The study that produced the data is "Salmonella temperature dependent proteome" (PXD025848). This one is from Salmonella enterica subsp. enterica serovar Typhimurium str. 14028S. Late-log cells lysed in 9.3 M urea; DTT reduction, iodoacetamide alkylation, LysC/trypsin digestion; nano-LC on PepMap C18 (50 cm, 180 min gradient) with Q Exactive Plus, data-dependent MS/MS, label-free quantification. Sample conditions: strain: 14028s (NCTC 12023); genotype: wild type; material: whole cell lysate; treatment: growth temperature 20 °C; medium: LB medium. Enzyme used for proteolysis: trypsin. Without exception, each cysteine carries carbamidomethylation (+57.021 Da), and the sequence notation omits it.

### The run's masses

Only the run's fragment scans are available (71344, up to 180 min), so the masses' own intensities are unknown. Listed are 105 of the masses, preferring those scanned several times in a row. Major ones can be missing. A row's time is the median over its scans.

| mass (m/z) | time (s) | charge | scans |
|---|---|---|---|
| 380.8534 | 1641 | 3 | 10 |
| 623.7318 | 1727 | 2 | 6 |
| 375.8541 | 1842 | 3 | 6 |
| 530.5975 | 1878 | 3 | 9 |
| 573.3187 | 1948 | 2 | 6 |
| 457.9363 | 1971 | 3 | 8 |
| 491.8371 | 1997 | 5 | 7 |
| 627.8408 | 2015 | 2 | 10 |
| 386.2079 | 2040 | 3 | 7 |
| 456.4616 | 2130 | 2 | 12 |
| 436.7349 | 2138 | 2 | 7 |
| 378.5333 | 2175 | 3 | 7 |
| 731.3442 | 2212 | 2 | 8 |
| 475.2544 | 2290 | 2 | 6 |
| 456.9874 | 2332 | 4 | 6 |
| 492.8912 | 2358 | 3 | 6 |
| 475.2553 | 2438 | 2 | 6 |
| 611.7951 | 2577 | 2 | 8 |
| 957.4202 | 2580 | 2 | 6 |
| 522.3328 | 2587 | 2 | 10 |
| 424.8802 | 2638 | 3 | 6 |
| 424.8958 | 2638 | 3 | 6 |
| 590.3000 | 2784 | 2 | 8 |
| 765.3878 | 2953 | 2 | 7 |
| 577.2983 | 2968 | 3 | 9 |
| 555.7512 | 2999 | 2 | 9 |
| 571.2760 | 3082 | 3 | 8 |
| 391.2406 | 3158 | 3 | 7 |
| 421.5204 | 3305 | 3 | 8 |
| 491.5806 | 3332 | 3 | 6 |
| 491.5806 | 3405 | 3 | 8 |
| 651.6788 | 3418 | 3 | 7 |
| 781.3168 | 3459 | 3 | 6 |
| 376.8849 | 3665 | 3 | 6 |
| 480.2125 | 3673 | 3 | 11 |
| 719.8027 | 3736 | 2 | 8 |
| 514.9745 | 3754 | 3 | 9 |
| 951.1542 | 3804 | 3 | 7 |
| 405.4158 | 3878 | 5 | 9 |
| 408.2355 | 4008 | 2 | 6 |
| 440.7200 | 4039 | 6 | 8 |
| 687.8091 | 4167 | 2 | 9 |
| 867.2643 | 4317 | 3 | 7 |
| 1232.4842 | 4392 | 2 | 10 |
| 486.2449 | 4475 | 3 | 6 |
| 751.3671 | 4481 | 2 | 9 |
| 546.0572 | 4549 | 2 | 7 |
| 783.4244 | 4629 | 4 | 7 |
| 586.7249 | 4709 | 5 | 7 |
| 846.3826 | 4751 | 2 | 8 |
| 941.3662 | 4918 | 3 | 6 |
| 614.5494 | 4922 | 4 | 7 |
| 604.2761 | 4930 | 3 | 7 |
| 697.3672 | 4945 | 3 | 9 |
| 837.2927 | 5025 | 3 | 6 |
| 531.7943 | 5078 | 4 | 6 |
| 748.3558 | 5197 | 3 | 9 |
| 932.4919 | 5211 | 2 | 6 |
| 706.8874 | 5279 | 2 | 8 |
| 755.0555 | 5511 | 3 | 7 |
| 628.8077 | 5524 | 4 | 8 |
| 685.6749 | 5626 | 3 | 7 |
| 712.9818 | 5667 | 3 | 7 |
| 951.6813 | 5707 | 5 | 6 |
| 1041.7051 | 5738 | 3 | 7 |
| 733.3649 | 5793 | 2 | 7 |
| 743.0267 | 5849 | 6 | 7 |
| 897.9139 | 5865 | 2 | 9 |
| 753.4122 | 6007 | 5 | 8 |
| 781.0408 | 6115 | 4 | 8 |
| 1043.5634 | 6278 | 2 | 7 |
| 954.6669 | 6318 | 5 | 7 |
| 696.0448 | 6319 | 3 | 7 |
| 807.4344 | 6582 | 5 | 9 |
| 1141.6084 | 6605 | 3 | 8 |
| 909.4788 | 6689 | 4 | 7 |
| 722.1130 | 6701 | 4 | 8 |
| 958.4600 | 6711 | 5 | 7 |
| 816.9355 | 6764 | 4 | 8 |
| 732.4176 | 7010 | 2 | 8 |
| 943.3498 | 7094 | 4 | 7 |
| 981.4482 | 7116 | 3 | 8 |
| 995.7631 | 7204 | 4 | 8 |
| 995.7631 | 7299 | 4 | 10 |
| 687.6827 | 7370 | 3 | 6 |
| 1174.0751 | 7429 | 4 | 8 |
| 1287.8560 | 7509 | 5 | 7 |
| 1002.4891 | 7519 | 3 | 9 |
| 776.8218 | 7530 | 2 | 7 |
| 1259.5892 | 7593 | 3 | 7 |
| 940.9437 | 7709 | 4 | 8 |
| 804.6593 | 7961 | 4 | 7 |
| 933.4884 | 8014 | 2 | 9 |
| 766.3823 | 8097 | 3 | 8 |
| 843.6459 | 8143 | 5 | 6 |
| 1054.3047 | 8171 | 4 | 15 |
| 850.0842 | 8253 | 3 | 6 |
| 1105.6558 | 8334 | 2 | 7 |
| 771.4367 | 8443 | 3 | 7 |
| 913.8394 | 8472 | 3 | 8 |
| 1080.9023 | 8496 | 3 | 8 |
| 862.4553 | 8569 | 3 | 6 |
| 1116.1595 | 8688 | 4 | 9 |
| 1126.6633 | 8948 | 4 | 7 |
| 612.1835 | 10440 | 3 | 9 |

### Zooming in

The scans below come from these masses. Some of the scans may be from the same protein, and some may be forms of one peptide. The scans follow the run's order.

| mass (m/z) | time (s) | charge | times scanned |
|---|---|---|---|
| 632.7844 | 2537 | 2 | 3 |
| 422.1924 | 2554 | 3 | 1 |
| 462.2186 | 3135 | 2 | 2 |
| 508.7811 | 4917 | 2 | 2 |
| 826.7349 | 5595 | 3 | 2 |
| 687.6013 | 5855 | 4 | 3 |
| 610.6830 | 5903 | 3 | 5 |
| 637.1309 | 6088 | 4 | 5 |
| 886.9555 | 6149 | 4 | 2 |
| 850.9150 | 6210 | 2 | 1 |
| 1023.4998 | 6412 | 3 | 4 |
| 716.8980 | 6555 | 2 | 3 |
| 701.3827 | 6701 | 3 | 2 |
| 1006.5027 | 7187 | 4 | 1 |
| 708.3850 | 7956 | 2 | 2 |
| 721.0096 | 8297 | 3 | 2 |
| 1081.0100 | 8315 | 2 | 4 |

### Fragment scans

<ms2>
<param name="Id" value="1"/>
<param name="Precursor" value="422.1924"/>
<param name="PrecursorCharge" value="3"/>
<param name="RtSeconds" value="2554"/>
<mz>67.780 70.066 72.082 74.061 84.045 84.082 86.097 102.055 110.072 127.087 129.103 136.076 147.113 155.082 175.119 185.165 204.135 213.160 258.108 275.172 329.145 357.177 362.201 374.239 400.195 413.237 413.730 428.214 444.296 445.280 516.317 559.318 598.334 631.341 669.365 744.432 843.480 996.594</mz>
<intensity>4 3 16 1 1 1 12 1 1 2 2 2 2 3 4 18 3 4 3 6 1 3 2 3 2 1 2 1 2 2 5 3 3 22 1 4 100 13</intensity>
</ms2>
Best hit: TWHDYEASAGK, 90%
Peak labels: y1 2+ = 74.061 | immonium E-H2O = 84.045 | immonium K-NH3 = 84.082 | immonium E = 102.055 | immonium H = 110.072 | y1-H2O = 129.103 | immonium Y = 136.076 | y1 = 147.113 | y2 = 204.135 | y3 = 275.172 | y4 = 362.201

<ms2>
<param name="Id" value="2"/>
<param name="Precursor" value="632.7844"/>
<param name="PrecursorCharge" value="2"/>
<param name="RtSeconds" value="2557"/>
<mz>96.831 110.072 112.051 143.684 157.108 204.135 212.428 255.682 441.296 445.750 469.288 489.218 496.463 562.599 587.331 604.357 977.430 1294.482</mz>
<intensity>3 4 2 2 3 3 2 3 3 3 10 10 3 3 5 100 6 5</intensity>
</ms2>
Best hit: TWHDYEASAGK, 60% / something unlisted, 40%
Peak labels: immonium H = 110.072 | y2 = 204.135 | y9 2+ = 489.218 | y9 = 977.430

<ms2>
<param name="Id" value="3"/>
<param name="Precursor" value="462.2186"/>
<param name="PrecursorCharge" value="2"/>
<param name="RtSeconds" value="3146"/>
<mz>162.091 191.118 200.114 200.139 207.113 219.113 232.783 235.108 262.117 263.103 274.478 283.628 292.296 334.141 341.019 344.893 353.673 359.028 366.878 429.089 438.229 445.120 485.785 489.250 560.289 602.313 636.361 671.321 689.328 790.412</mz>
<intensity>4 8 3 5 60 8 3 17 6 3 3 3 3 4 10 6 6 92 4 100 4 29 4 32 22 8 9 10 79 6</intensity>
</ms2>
Best hit: SFEAPGGMK, 90%
Peak labels: a2 = 207.113 | b2 = 235.108 | y5 = 489.250 | y6 = 560.289 | y7-H2O = 671.321 | y7 = 689.328

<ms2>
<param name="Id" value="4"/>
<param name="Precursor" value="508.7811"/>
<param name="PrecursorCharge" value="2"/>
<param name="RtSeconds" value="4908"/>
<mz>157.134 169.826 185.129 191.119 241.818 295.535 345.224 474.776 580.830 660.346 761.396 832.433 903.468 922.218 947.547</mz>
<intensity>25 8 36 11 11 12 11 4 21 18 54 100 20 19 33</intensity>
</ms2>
Best hit: LAATWEGIR, 99%
Peak labels: a2 = 157.134 | b2 = 185.129 | y3 = 345.224 | y5 = 660.346 | y6 = 761.396 | y7 = 832.433 | y8 = 903.468

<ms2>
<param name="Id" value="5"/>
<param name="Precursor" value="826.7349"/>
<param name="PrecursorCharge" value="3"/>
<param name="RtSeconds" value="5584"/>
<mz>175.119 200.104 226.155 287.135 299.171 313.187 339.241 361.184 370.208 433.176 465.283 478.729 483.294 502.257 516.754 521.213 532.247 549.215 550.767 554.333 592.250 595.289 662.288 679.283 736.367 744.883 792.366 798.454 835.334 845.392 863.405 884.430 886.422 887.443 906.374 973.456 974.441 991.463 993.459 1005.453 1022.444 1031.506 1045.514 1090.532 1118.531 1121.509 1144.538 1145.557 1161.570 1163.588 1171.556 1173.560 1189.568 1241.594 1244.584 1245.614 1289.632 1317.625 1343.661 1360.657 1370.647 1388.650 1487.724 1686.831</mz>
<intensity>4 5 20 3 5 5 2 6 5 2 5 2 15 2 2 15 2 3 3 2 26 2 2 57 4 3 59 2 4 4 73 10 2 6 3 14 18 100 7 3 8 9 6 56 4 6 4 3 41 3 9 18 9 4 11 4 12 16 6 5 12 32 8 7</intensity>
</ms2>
Best hit: GSPKLPSCGFSAQAVQALSACGER, 99%
Peak labels: y1 = 175.119 | int AQ = 200.104 | int PK = 226.155 | y2-NH3 = 287.135 | int QAV = 299.171 | int SPK = 313.187 | int PKL = 339.241 | y3 = 361.184 | b4 = 370.208 | b5-H2O = 465.283 | b5 = 483.294 | y4 = 521.213 | int PSCGF = 549.215 | b11-H2O 2+ = 550.767 | y5 = 592.250 | b12 2+ = 595.289 | y6 = 679.283 | y7 = 792.366 | y8-H2O = 845.392 | y8 = 863.405 | b9 = 884.430 | y9-H2O = 973.456 | y9-NH3 = 974.441 | y9 = 991.463 | b10 = 1031.506 | y10 = 1090.532 | b11 = 1118.531 | y11-NH3 = 1144.538 | y11 = 1161.570 | b12-H2O = 1171.556 | b12 = 1189.568 | y12 = 1289.632 | b13 = 1317.625 | y13 = 1360.657 | b14-H2O = 1370.647 | b14 = 1388.650 | b15 = 1487.724 | b17 = 1686.831

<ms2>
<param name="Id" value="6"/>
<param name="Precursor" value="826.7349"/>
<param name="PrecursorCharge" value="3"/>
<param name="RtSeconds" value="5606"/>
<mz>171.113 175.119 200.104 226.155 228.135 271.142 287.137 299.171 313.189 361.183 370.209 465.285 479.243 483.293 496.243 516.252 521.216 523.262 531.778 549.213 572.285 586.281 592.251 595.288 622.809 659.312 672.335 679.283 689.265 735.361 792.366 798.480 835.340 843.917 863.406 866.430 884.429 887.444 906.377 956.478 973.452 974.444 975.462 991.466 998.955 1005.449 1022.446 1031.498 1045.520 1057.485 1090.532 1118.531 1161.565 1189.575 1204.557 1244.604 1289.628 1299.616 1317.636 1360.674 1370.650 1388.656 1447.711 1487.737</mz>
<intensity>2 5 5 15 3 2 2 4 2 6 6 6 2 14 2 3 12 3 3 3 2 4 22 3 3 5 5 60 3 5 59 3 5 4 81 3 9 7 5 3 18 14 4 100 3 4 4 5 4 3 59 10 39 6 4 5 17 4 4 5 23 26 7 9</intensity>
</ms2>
The same precursor as scan 5 and at about the same time. Recurring here: scan 5's y6, y7, y8, y9, y10, y11, y12 and y13.
Best hit: GSPKLPSCGFSAQAVQALSACGER, 99%
Peak labels: int AV = 171.113 | y1 = 175.119 | int AQ = 200.104 | int PK = 226.155 | int VQ = 228.135 | int AQA = 271.142 | y2-NH3 = 287.137 | int QAV = 299.171 | int SPK = 313.189 | y3 = 361.183 | b4 = 370.209 | b5-H2O = 465.285 | b5 = 483.293 | b10 2+ = 516.252 | y4 = 521.216 | int PSCGF = 549.213 | y11-H2O 2+ = 572.285 | b12-H2O 2+ = 586.281 | y5 = 592.251 | b12 2+ = 595.288 | b13 2+ = 659.312 | y6 = 679.283 | b15-H2O 2+ = 735.361 | y7 = 792.366 | b17 2+ = 843.917 | y8 = 863.406 | b9-H2O = 866.430 | b9 = 884.429 | y9-H2O = 973.452 | y9-NH3 = 974.444 | y9 = 991.466 | b10 = 1031.498 | y10 = 1090.532 | b11 = 1118.531 | y11 = 1161.565 | b12 = 1189.575 | y12 = 1289.628 | b13-H2O = 1299.616 | b13 = 1317.636 | y13 = 1360.674 | b14-H2O = 1370.650 | b14 = 1388.656 | y14 = 1447.711 | b15 = 1487.737

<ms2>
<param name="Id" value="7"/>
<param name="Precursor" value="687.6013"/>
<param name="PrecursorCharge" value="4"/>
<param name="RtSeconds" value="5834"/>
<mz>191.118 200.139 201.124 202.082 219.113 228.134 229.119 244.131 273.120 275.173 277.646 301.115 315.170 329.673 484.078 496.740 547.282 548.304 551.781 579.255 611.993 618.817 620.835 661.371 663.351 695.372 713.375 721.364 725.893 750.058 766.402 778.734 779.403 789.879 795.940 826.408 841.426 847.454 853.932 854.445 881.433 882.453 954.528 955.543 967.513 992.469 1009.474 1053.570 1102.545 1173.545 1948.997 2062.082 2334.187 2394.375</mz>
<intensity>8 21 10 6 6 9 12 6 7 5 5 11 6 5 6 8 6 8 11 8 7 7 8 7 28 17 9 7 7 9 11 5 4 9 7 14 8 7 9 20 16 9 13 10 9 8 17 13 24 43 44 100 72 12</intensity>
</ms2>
Best hit: GENLSNALIEKEIYAPAGREMWQK, 90%
Peak labels: int NL-CO = 200.139 | int LS = 201.124 | int SN = 202.082 | int NL = 228.134 | a3 = 273.120 | y2 = 275.173 | b3 = 301.115 | y9 2+ = 551.781 | y20 3+ = 778.734 | b14-NH3 2+ = 779.403 | y14 2+ = 853.932 | y22 3+ = 854.445 | y9 = 1102.545 | y16 = 1948.997 | y17 = 2062.082 | y20 = 2334.187
Further peaks fit a co-eluting peptide: LDKDQLIAGVQDAFADKSK/3 at m/z 688.03, with b2 = 229.119 | y5 = 548.304 | y6 = 695.372 | y8 = 881.433 | b9 = 954.528

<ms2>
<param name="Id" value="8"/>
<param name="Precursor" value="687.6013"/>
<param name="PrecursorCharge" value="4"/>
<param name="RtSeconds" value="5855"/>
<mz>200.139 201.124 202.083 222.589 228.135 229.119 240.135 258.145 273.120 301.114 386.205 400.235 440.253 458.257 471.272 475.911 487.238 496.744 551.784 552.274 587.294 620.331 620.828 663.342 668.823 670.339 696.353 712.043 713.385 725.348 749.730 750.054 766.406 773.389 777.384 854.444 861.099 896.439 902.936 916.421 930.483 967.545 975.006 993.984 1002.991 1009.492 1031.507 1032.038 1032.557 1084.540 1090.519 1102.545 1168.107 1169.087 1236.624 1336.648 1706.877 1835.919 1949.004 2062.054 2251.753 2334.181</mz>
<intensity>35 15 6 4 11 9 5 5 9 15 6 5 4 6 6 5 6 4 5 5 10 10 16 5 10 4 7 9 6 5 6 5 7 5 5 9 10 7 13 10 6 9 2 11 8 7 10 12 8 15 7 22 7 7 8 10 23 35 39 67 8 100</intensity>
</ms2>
Same precursor as scan 7 and at about the same time. Recurring here: scan 7's b3, y9, y9 2+, y16, y17, y20 and y22 3+.
Best hit: GENLSNALIEKEIYAPAGREMWQK, 90%
Peak labels: int NL-CO = 200.139 | int LS = 201.124 | int SN = 202.083 | int NL = 228.135 | int APA = 240.135 | y2-NH3 = 258.145 | a3 = 273.120 | b3 = 301.114 | int LSNA = 386.205 | y9 2+ = 551.784 | y10 2+ = 587.294 | y11 2+ = 668.823 | y19 3+ = 749.730 | y22 3+ = 854.444 | y16 2+ = 975.006 | y9-H2O = 1084.540 | y9 = 1102.545 | y11 = 1336.648 | y14 = 1706.877 | y15 = 1835.919 | y16 = 1949.004 | y17 = 2062.054 | y20 = 2334.181

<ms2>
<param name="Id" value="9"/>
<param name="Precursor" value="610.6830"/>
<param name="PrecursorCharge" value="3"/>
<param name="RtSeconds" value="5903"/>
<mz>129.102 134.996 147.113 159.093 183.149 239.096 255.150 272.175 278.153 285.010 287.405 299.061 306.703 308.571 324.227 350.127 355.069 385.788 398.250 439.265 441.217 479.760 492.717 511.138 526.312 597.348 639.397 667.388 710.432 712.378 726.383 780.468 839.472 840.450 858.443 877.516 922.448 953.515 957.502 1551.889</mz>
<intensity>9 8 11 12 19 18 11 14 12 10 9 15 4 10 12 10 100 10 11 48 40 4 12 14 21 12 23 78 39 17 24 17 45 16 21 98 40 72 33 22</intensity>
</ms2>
Best hit: IQRQIAENPILLYMK, 99%
Peak labels: y1-H2O = 129.102 | y1 = 147.113 | b4-NH3 2+ = 255.150 | y2 = 278.153 | int PIL = 324.227 | b3 = 398.250 | y7 2+ = 439.265 | y3 = 441.217 | b4 = 526.312 | b5 = 639.397 | y5 = 667.388 | b6 = 710.432 | y6 = 780.468 | b7 = 839.472 | y7 = 877.516 | b8 = 953.515

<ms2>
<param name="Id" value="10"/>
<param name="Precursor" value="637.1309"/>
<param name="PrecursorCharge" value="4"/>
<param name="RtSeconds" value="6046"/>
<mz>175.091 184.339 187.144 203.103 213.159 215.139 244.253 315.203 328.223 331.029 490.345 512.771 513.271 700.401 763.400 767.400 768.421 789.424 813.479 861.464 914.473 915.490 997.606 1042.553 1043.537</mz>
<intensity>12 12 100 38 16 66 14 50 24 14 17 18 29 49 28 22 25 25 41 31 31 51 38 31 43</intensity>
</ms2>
Best hit: TLLVGVIKPESPATAAAILAAKDPAK, 90%
Peak labels: a2 = 187.144 | int LV = 213.159 | b2 = 215.139 | y3 = 315.203 | b3 = 328.223 | y7 = 700.401 | y8 = 813.479 | y10 = 997.606

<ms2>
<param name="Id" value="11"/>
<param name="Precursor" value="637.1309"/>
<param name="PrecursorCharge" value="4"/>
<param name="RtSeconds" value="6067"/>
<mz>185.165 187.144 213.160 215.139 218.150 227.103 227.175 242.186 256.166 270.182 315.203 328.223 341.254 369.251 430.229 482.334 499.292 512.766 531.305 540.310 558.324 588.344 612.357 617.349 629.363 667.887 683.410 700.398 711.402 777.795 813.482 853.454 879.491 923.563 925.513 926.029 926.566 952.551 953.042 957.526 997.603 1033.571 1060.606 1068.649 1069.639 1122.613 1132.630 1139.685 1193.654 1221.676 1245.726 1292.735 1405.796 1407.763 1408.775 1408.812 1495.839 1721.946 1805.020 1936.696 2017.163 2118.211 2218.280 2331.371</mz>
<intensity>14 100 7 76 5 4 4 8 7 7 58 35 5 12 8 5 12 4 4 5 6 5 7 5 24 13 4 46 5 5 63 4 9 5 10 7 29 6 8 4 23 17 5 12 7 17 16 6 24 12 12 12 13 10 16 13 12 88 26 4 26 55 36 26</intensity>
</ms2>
The same precursor as scan 10 and at about the same time. Recurring here: scan 10's b2, b3, y3, y7, y8 and y10.
Best hit: TLLVGVIKPESPATAAAILAAKDPAK, 99%
Peak labels: int LV-CO = 185.165 | a2 = 187.144 | int LV = 213.160 | b2 = 215.139 | y2 = 218.150 | int PE = 227.103 | int LL = 227.175 | int IK = 242.186 | int VGV = 256.166 | int LVG = 270.182 | y3 = 315.203 | b3 = 328.223 | int VIK = 341.254 | int LVGV = 369.251 | y4 = 430.229 | y16 3+ = 499.292 | y5-H2O = 540.310 | y5 = 558.324 | y13-NH3 2+ = 612.357 | y19 3+ = 617.349 | y6 = 629.363 | y7 = 700.398 | y24 3+ = 777.795 | y8 = 813.482 | b19 2+ = 923.563 | y19 2+ = 925.513 | y9 = 926.566 | y10 = 997.603 | y11 = 1068.649 | y12 = 1139.685 | y15 = 1408.812 | y16 = 1495.839 | y18 = 1721.946 | y23 = 2218.280 | y24 = 2331.371

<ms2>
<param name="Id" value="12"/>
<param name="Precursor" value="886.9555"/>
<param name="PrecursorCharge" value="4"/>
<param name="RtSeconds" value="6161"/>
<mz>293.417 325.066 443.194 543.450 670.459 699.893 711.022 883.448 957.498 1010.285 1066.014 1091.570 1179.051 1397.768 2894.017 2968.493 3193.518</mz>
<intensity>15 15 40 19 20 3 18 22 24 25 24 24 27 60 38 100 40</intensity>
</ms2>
Best hit: QFTTVVADSGDIESIRHYQPQDATTNPSLLLK, 60% / something unlisted, 40%
Peak labels: y6 = 670.459 | b19-NH3 2+ = 1066.014 | y19 2+ = 1091.570 | y13 = 1397.768 | y27 = 2968.493

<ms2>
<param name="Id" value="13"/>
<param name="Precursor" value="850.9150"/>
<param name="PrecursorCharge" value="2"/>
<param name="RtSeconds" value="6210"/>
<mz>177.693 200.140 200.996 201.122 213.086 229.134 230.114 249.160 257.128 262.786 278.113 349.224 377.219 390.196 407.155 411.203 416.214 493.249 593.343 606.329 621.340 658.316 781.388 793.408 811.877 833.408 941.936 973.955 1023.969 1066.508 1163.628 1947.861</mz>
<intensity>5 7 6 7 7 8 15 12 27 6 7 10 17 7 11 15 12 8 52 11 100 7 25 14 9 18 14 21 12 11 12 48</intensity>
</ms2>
Best hit: YQDMGVTIYLTPDGK, 90%
Peak labels: b3 = 407.155 | y4 = 416.214 | y7 = 793.408 | y11 = 1163.628

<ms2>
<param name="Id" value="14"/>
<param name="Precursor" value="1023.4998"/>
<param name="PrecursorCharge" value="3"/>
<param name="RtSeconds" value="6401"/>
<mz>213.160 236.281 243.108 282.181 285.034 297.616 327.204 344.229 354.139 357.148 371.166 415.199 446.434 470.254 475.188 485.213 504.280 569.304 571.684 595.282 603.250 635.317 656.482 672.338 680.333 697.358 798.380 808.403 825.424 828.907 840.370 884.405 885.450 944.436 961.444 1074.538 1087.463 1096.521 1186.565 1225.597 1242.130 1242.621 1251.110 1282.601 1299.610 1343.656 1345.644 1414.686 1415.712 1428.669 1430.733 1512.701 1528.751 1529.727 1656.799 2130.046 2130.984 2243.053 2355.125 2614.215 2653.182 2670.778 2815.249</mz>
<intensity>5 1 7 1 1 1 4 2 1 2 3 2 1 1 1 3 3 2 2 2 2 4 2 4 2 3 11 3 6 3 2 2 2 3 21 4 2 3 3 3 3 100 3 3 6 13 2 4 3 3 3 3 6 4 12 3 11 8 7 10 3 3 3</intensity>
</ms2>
Best hit: VINQNQQLMDDLGANATPAIYYMNKDK, 99%
Peak labels: b2 = 213.160 | int NQ = 243.108 | int PAI = 282.181 | b3 = 327.204 | int QNQ = 371.166 | int LMDD = 475.188 | int NQNQ = 485.213 | y4 = 504.280 | b5 = 569.304 | y5 = 635.317 | y11 2+ = 672.338 | b6-NH3 = 680.333 | b6 = 697.358 | y6 = 798.380 | b7-NH3 = 808.403 | b7 = 825.424 | y15 2+ = 828.907 | y16 2+ = 885.450 | y7 = 961.444 | y8 = 1074.538 | y21 2+ = 1186.565 | y10-NH3 = 1225.597 | y10 = 1242.621 | b11 = 1299.610 | y11 = 1343.656 | y12 = 1414.686 | y25 2+ = 1428.669 | y13 = 1528.751 | y15 = 1656.799 | y19 = 2130.984 | y21-NH3 = 2355.125 | y23 = 2614.215

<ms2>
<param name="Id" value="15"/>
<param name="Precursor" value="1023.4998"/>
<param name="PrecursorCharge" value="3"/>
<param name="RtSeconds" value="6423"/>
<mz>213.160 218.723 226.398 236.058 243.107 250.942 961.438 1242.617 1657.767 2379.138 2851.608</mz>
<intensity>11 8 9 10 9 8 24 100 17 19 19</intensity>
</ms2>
Same precursor as scan 14 and at about the same time. The peaks in common include that scan's b2, y7 and y10.
Best hit: VINQNQQLMDDLGANATPAIYYMNKDK, 60% / something unlisted, 40%
Peak labels: b2 = 213.160 | int NQ = 243.107 | y7 = 961.438 | y10 = 1242.617

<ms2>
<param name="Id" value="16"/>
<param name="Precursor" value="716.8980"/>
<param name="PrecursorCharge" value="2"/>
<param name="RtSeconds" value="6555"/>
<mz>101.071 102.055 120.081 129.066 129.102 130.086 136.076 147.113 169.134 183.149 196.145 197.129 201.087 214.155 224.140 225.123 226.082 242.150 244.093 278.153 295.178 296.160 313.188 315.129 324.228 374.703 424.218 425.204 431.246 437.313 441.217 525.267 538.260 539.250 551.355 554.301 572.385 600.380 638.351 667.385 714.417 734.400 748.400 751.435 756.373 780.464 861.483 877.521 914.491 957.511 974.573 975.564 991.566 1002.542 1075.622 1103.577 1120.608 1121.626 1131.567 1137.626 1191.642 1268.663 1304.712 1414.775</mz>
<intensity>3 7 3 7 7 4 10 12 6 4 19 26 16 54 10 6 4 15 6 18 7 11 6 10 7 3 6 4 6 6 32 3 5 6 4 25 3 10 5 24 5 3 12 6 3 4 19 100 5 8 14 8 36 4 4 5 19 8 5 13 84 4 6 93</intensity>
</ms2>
Against scan 9, the neutral mass is about 397.25 Da lighter. The peaks in common include that scan's y1, y2, y3, y5, y6 and y7. Moved by the same mass: scan 9's b5 to 242.150 (b2 here), b6 to 313.188 (b3 here).
Best hit: QIAENPILLYMK, 99%
Peak labels: a1 = 101.071 | immonium E = 102.055 | y1-H2O = 129.102 | y1-NH3 = 130.086 | immonium Y = 136.076 | y1 = 147.113 | int AE = 201.087 | a2 = 214.155 | b2-H2O = 224.140 | b2-NH3 = 225.123 | int EN-H2O = 226.082 | b2 = 242.150 | int EN = 244.093 | y2 = 278.153 | b3-H2O = 295.178 | b3-NH3 = 296.160 | b3 = 313.188 | int AEN = 315.129 | int PIL = 324.228 | b4-H2O = 424.218 | b4-NH3 = 425.204 | int PILL = 437.313 | y3 = 441.217 | b5-H2O = 538.260 | b5-NH3 = 539.250 | y4 = 554.301 | int PILLY = 600.380 | y5 = 667.385 | b7-H2O = 748.400 | y6 = 780.464 | b8-H2O = 861.483 | y7 = 877.521 | b9-H2O = 974.573 | y8 = 991.566 | y9-NH3 = 1103.577 | y9 = 1120.608 | b10-H2O = 1137.626 | y10 = 1191.642 | b11-H2O = 1268.663

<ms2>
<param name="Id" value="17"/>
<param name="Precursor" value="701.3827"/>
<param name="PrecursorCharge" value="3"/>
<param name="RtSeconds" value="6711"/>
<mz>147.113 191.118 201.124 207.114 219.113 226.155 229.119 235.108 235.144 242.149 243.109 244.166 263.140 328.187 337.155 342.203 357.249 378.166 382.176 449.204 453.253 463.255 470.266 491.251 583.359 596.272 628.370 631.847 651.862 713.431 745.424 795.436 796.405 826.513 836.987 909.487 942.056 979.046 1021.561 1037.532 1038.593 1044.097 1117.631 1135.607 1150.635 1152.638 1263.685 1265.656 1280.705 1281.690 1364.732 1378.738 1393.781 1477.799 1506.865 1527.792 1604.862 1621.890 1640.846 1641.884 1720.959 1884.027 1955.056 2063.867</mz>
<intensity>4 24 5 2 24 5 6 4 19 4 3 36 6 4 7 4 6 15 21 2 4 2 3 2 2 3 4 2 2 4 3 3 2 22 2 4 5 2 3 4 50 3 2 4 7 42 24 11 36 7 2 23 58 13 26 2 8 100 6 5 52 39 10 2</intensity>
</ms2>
Best hit: FAYVDILQNPDIRAELPK, 99%
Peak labels: y1 = 147.113 | a2 = 191.118 | int DI-CO = 201.124 | int AY-CO = 207.114 | b2 = 219.113 | y2-H2O = 226.155 | int DI = 229.119 | int AY = 235.108 | int YV-CO = 235.144 | int LQ = 242.149 | int QN = 243.109 | y2 = 244.166 | int YV = 263.140 | int VDI = 328.187 | int DIL = 342.203 | y3 = 357.249 | int YVD = 378.166 | b3 = 382.176 | int AYVD = 449.204 | int YVDI = 491.251 | b5 = 596.272 | y11-H2O 2+ = 631.847 | y6 = 713.431 | y13-NH3 2+ = 745.424 | y7 = 826.513 | y9-NH3 = 1021.561 | y9 = 1038.593 | y10-NH3 = 1135.607 | y10 = 1152.638 | y11 = 1280.705 | y12 = 1393.781 | y13 = 1506.865 | b13-H2O = 1527.792 | y14-NH3 = 1604.862 | y14 = 1621.890 | y15 = 1720.959 | y16 = 1884.027 | y17 = 1955.056

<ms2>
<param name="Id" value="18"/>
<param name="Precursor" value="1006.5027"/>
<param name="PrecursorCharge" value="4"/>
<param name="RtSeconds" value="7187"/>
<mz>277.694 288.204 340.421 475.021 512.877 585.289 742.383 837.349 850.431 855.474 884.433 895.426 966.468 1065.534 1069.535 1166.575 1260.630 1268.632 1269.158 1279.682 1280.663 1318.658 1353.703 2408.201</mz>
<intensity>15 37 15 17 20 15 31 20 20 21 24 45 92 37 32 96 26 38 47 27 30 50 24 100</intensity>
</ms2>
Best hit: GSPKLPSCGFSAQAVQALSACGERFAYVDILQNPDIR, 60% / something unlisted, 40%
Peak labels: y2 = 288.204 | y6 = 742.383 | y7 = 855.474 | b9 = 884.433 | y22 2+ = 1268.632 | y24 2+ = 1353.703 | y21 = 2408.201

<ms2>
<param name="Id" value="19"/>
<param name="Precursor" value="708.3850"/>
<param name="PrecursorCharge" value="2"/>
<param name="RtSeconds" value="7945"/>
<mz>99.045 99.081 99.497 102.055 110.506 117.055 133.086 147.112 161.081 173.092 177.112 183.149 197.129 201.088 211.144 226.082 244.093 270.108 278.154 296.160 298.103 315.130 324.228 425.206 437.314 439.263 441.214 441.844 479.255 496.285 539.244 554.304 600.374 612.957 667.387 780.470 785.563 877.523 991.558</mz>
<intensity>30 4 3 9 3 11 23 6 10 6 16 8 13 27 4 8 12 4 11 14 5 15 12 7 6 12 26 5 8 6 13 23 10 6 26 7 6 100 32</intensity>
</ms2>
Against scan 16, the neutral mass is about 17.03 Da lighter. Recurring here: scan 16's y1, y2, y3, y4, y5, y6, y7 and y8. Moved by the same mass: scan 16's b3 to 296.160.
Best hit: (pyro)-QIAENPILLYMK, 99%
Peak labels: immonium E = 102.055 | y1 = 147.112 | int AE-CO = 173.092 | int PI-CO = 183.149 | a2 = 197.129 | int AE = 201.088 | int PI = 211.144 | int EN-H2O = 226.082 | int EN = 244.093 | y2 = 278.154 | b3 = 296.160 | int AEN = 315.130 | int PIL = 324.228 | b4 = 425.206 | int PILL = 437.314 | y7 2+ = 439.263 | y3 = 441.214 | y8 2+ = 496.285 | b5 = 539.244 | y4 = 554.304 | int PILLY = 600.374 | y5 = 667.387 | y6 = 780.470 | y7 = 877.523 | y8 = 991.558

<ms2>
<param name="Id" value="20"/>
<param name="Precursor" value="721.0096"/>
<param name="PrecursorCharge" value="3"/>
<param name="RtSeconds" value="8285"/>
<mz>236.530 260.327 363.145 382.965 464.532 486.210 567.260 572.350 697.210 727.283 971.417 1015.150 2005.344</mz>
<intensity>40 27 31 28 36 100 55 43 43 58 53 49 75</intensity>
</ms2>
Best hit: DAPVVLYVFADPFCPYCK, 60% / something unlisted, 40%
Peak labels: y7 2+ = 486.210 | y4 = 567.260 | y5 = 727.283 | y7 = 971.417

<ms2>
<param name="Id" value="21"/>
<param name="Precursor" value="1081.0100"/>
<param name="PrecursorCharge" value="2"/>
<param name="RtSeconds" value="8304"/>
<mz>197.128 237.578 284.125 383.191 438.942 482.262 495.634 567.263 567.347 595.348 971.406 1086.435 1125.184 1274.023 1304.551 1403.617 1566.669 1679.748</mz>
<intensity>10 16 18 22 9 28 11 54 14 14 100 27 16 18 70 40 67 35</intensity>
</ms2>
Best hit: DAPVVLYVFADPFCPYCK, 99%
Peak labels: int PV = 197.128 | b3 = 284.125 | b4 = 383.191 | b5 = 482.262 | y4 = 567.263 | a6 = 567.347 | b6 = 595.348 | y7 = 971.406 | y8 = 1086.435 | y10 = 1304.551 | y11 = 1403.617 | y12 = 1566.669 | y13 = 1679.748

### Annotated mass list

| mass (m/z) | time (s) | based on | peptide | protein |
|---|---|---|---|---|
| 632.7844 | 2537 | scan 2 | TWHDYEASAGK (uncertain) | dsbG, if the peptide is right |
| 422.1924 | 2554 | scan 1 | TWHDYEASAGK | dsbG |
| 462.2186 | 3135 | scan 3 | SFEAPGGMK | dsbG |
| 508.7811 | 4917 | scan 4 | LAATWEGIR | talA |
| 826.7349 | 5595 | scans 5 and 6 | GSPKLPSCGFSAQAVQALSACGER | ydhD |
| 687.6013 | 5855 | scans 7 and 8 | GENLSNALIEKEIYAPAGREMWQK | dsbG |
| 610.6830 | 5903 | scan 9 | IQRQIAENPILLYMK | ydhD |
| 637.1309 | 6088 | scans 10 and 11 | TLLVGVIKPESPATAAAILAAKDPAK | dsbG |
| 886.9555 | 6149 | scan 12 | QFTTVVADSGDIESIRHYQPQDATTNPSLLLK (uncertain) | talA, if the peptide is right |
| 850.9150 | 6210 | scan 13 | YQDMGVTIYLTPDGK | dsbG |
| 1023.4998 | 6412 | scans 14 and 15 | VINQNQQLMDDLGANATPAIYYMNKDK | dsbG |
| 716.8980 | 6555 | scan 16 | QIAENPILLYMK | ydhD |
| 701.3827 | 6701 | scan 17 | FAYVDILQNPDIRAELPK | ydhD |
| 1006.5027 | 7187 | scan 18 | GSPKLPSCGFSAQAVQALSACGERFAYVDILQNPDIR (uncertain) | ydhD, if the peptide is right |
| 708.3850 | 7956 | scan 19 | (pyro)-QIAENPILLYMK | ydhD |
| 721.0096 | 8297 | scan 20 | DAPVVLYVFADPFCPYCK (uncertain) | dsbG, if the peptide is right |
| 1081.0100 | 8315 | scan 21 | DAPVVLYVFADPFCPYCK | dsbG |

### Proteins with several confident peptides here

- Scans 1, 3, 7, 8, 10, 11, 13, 14 and 21: 7 peptides of Thiol:disulfide interchange protein (dsbG, A0A0F6AY96). These scans cover residues 37-45, 51-65, 77-100, 113-130, 149-185 and 201-227 of its 248 residues. Scans 2, 15 and 20 may belong here too.
- Scans 5, 6, 9, 16, 17 and 19: 4 peptides of Glutaredoxin (ydhD, A0A0F6B125). These scans cover residues 8-64 of its 115 residues. Scan 18 may belong here too.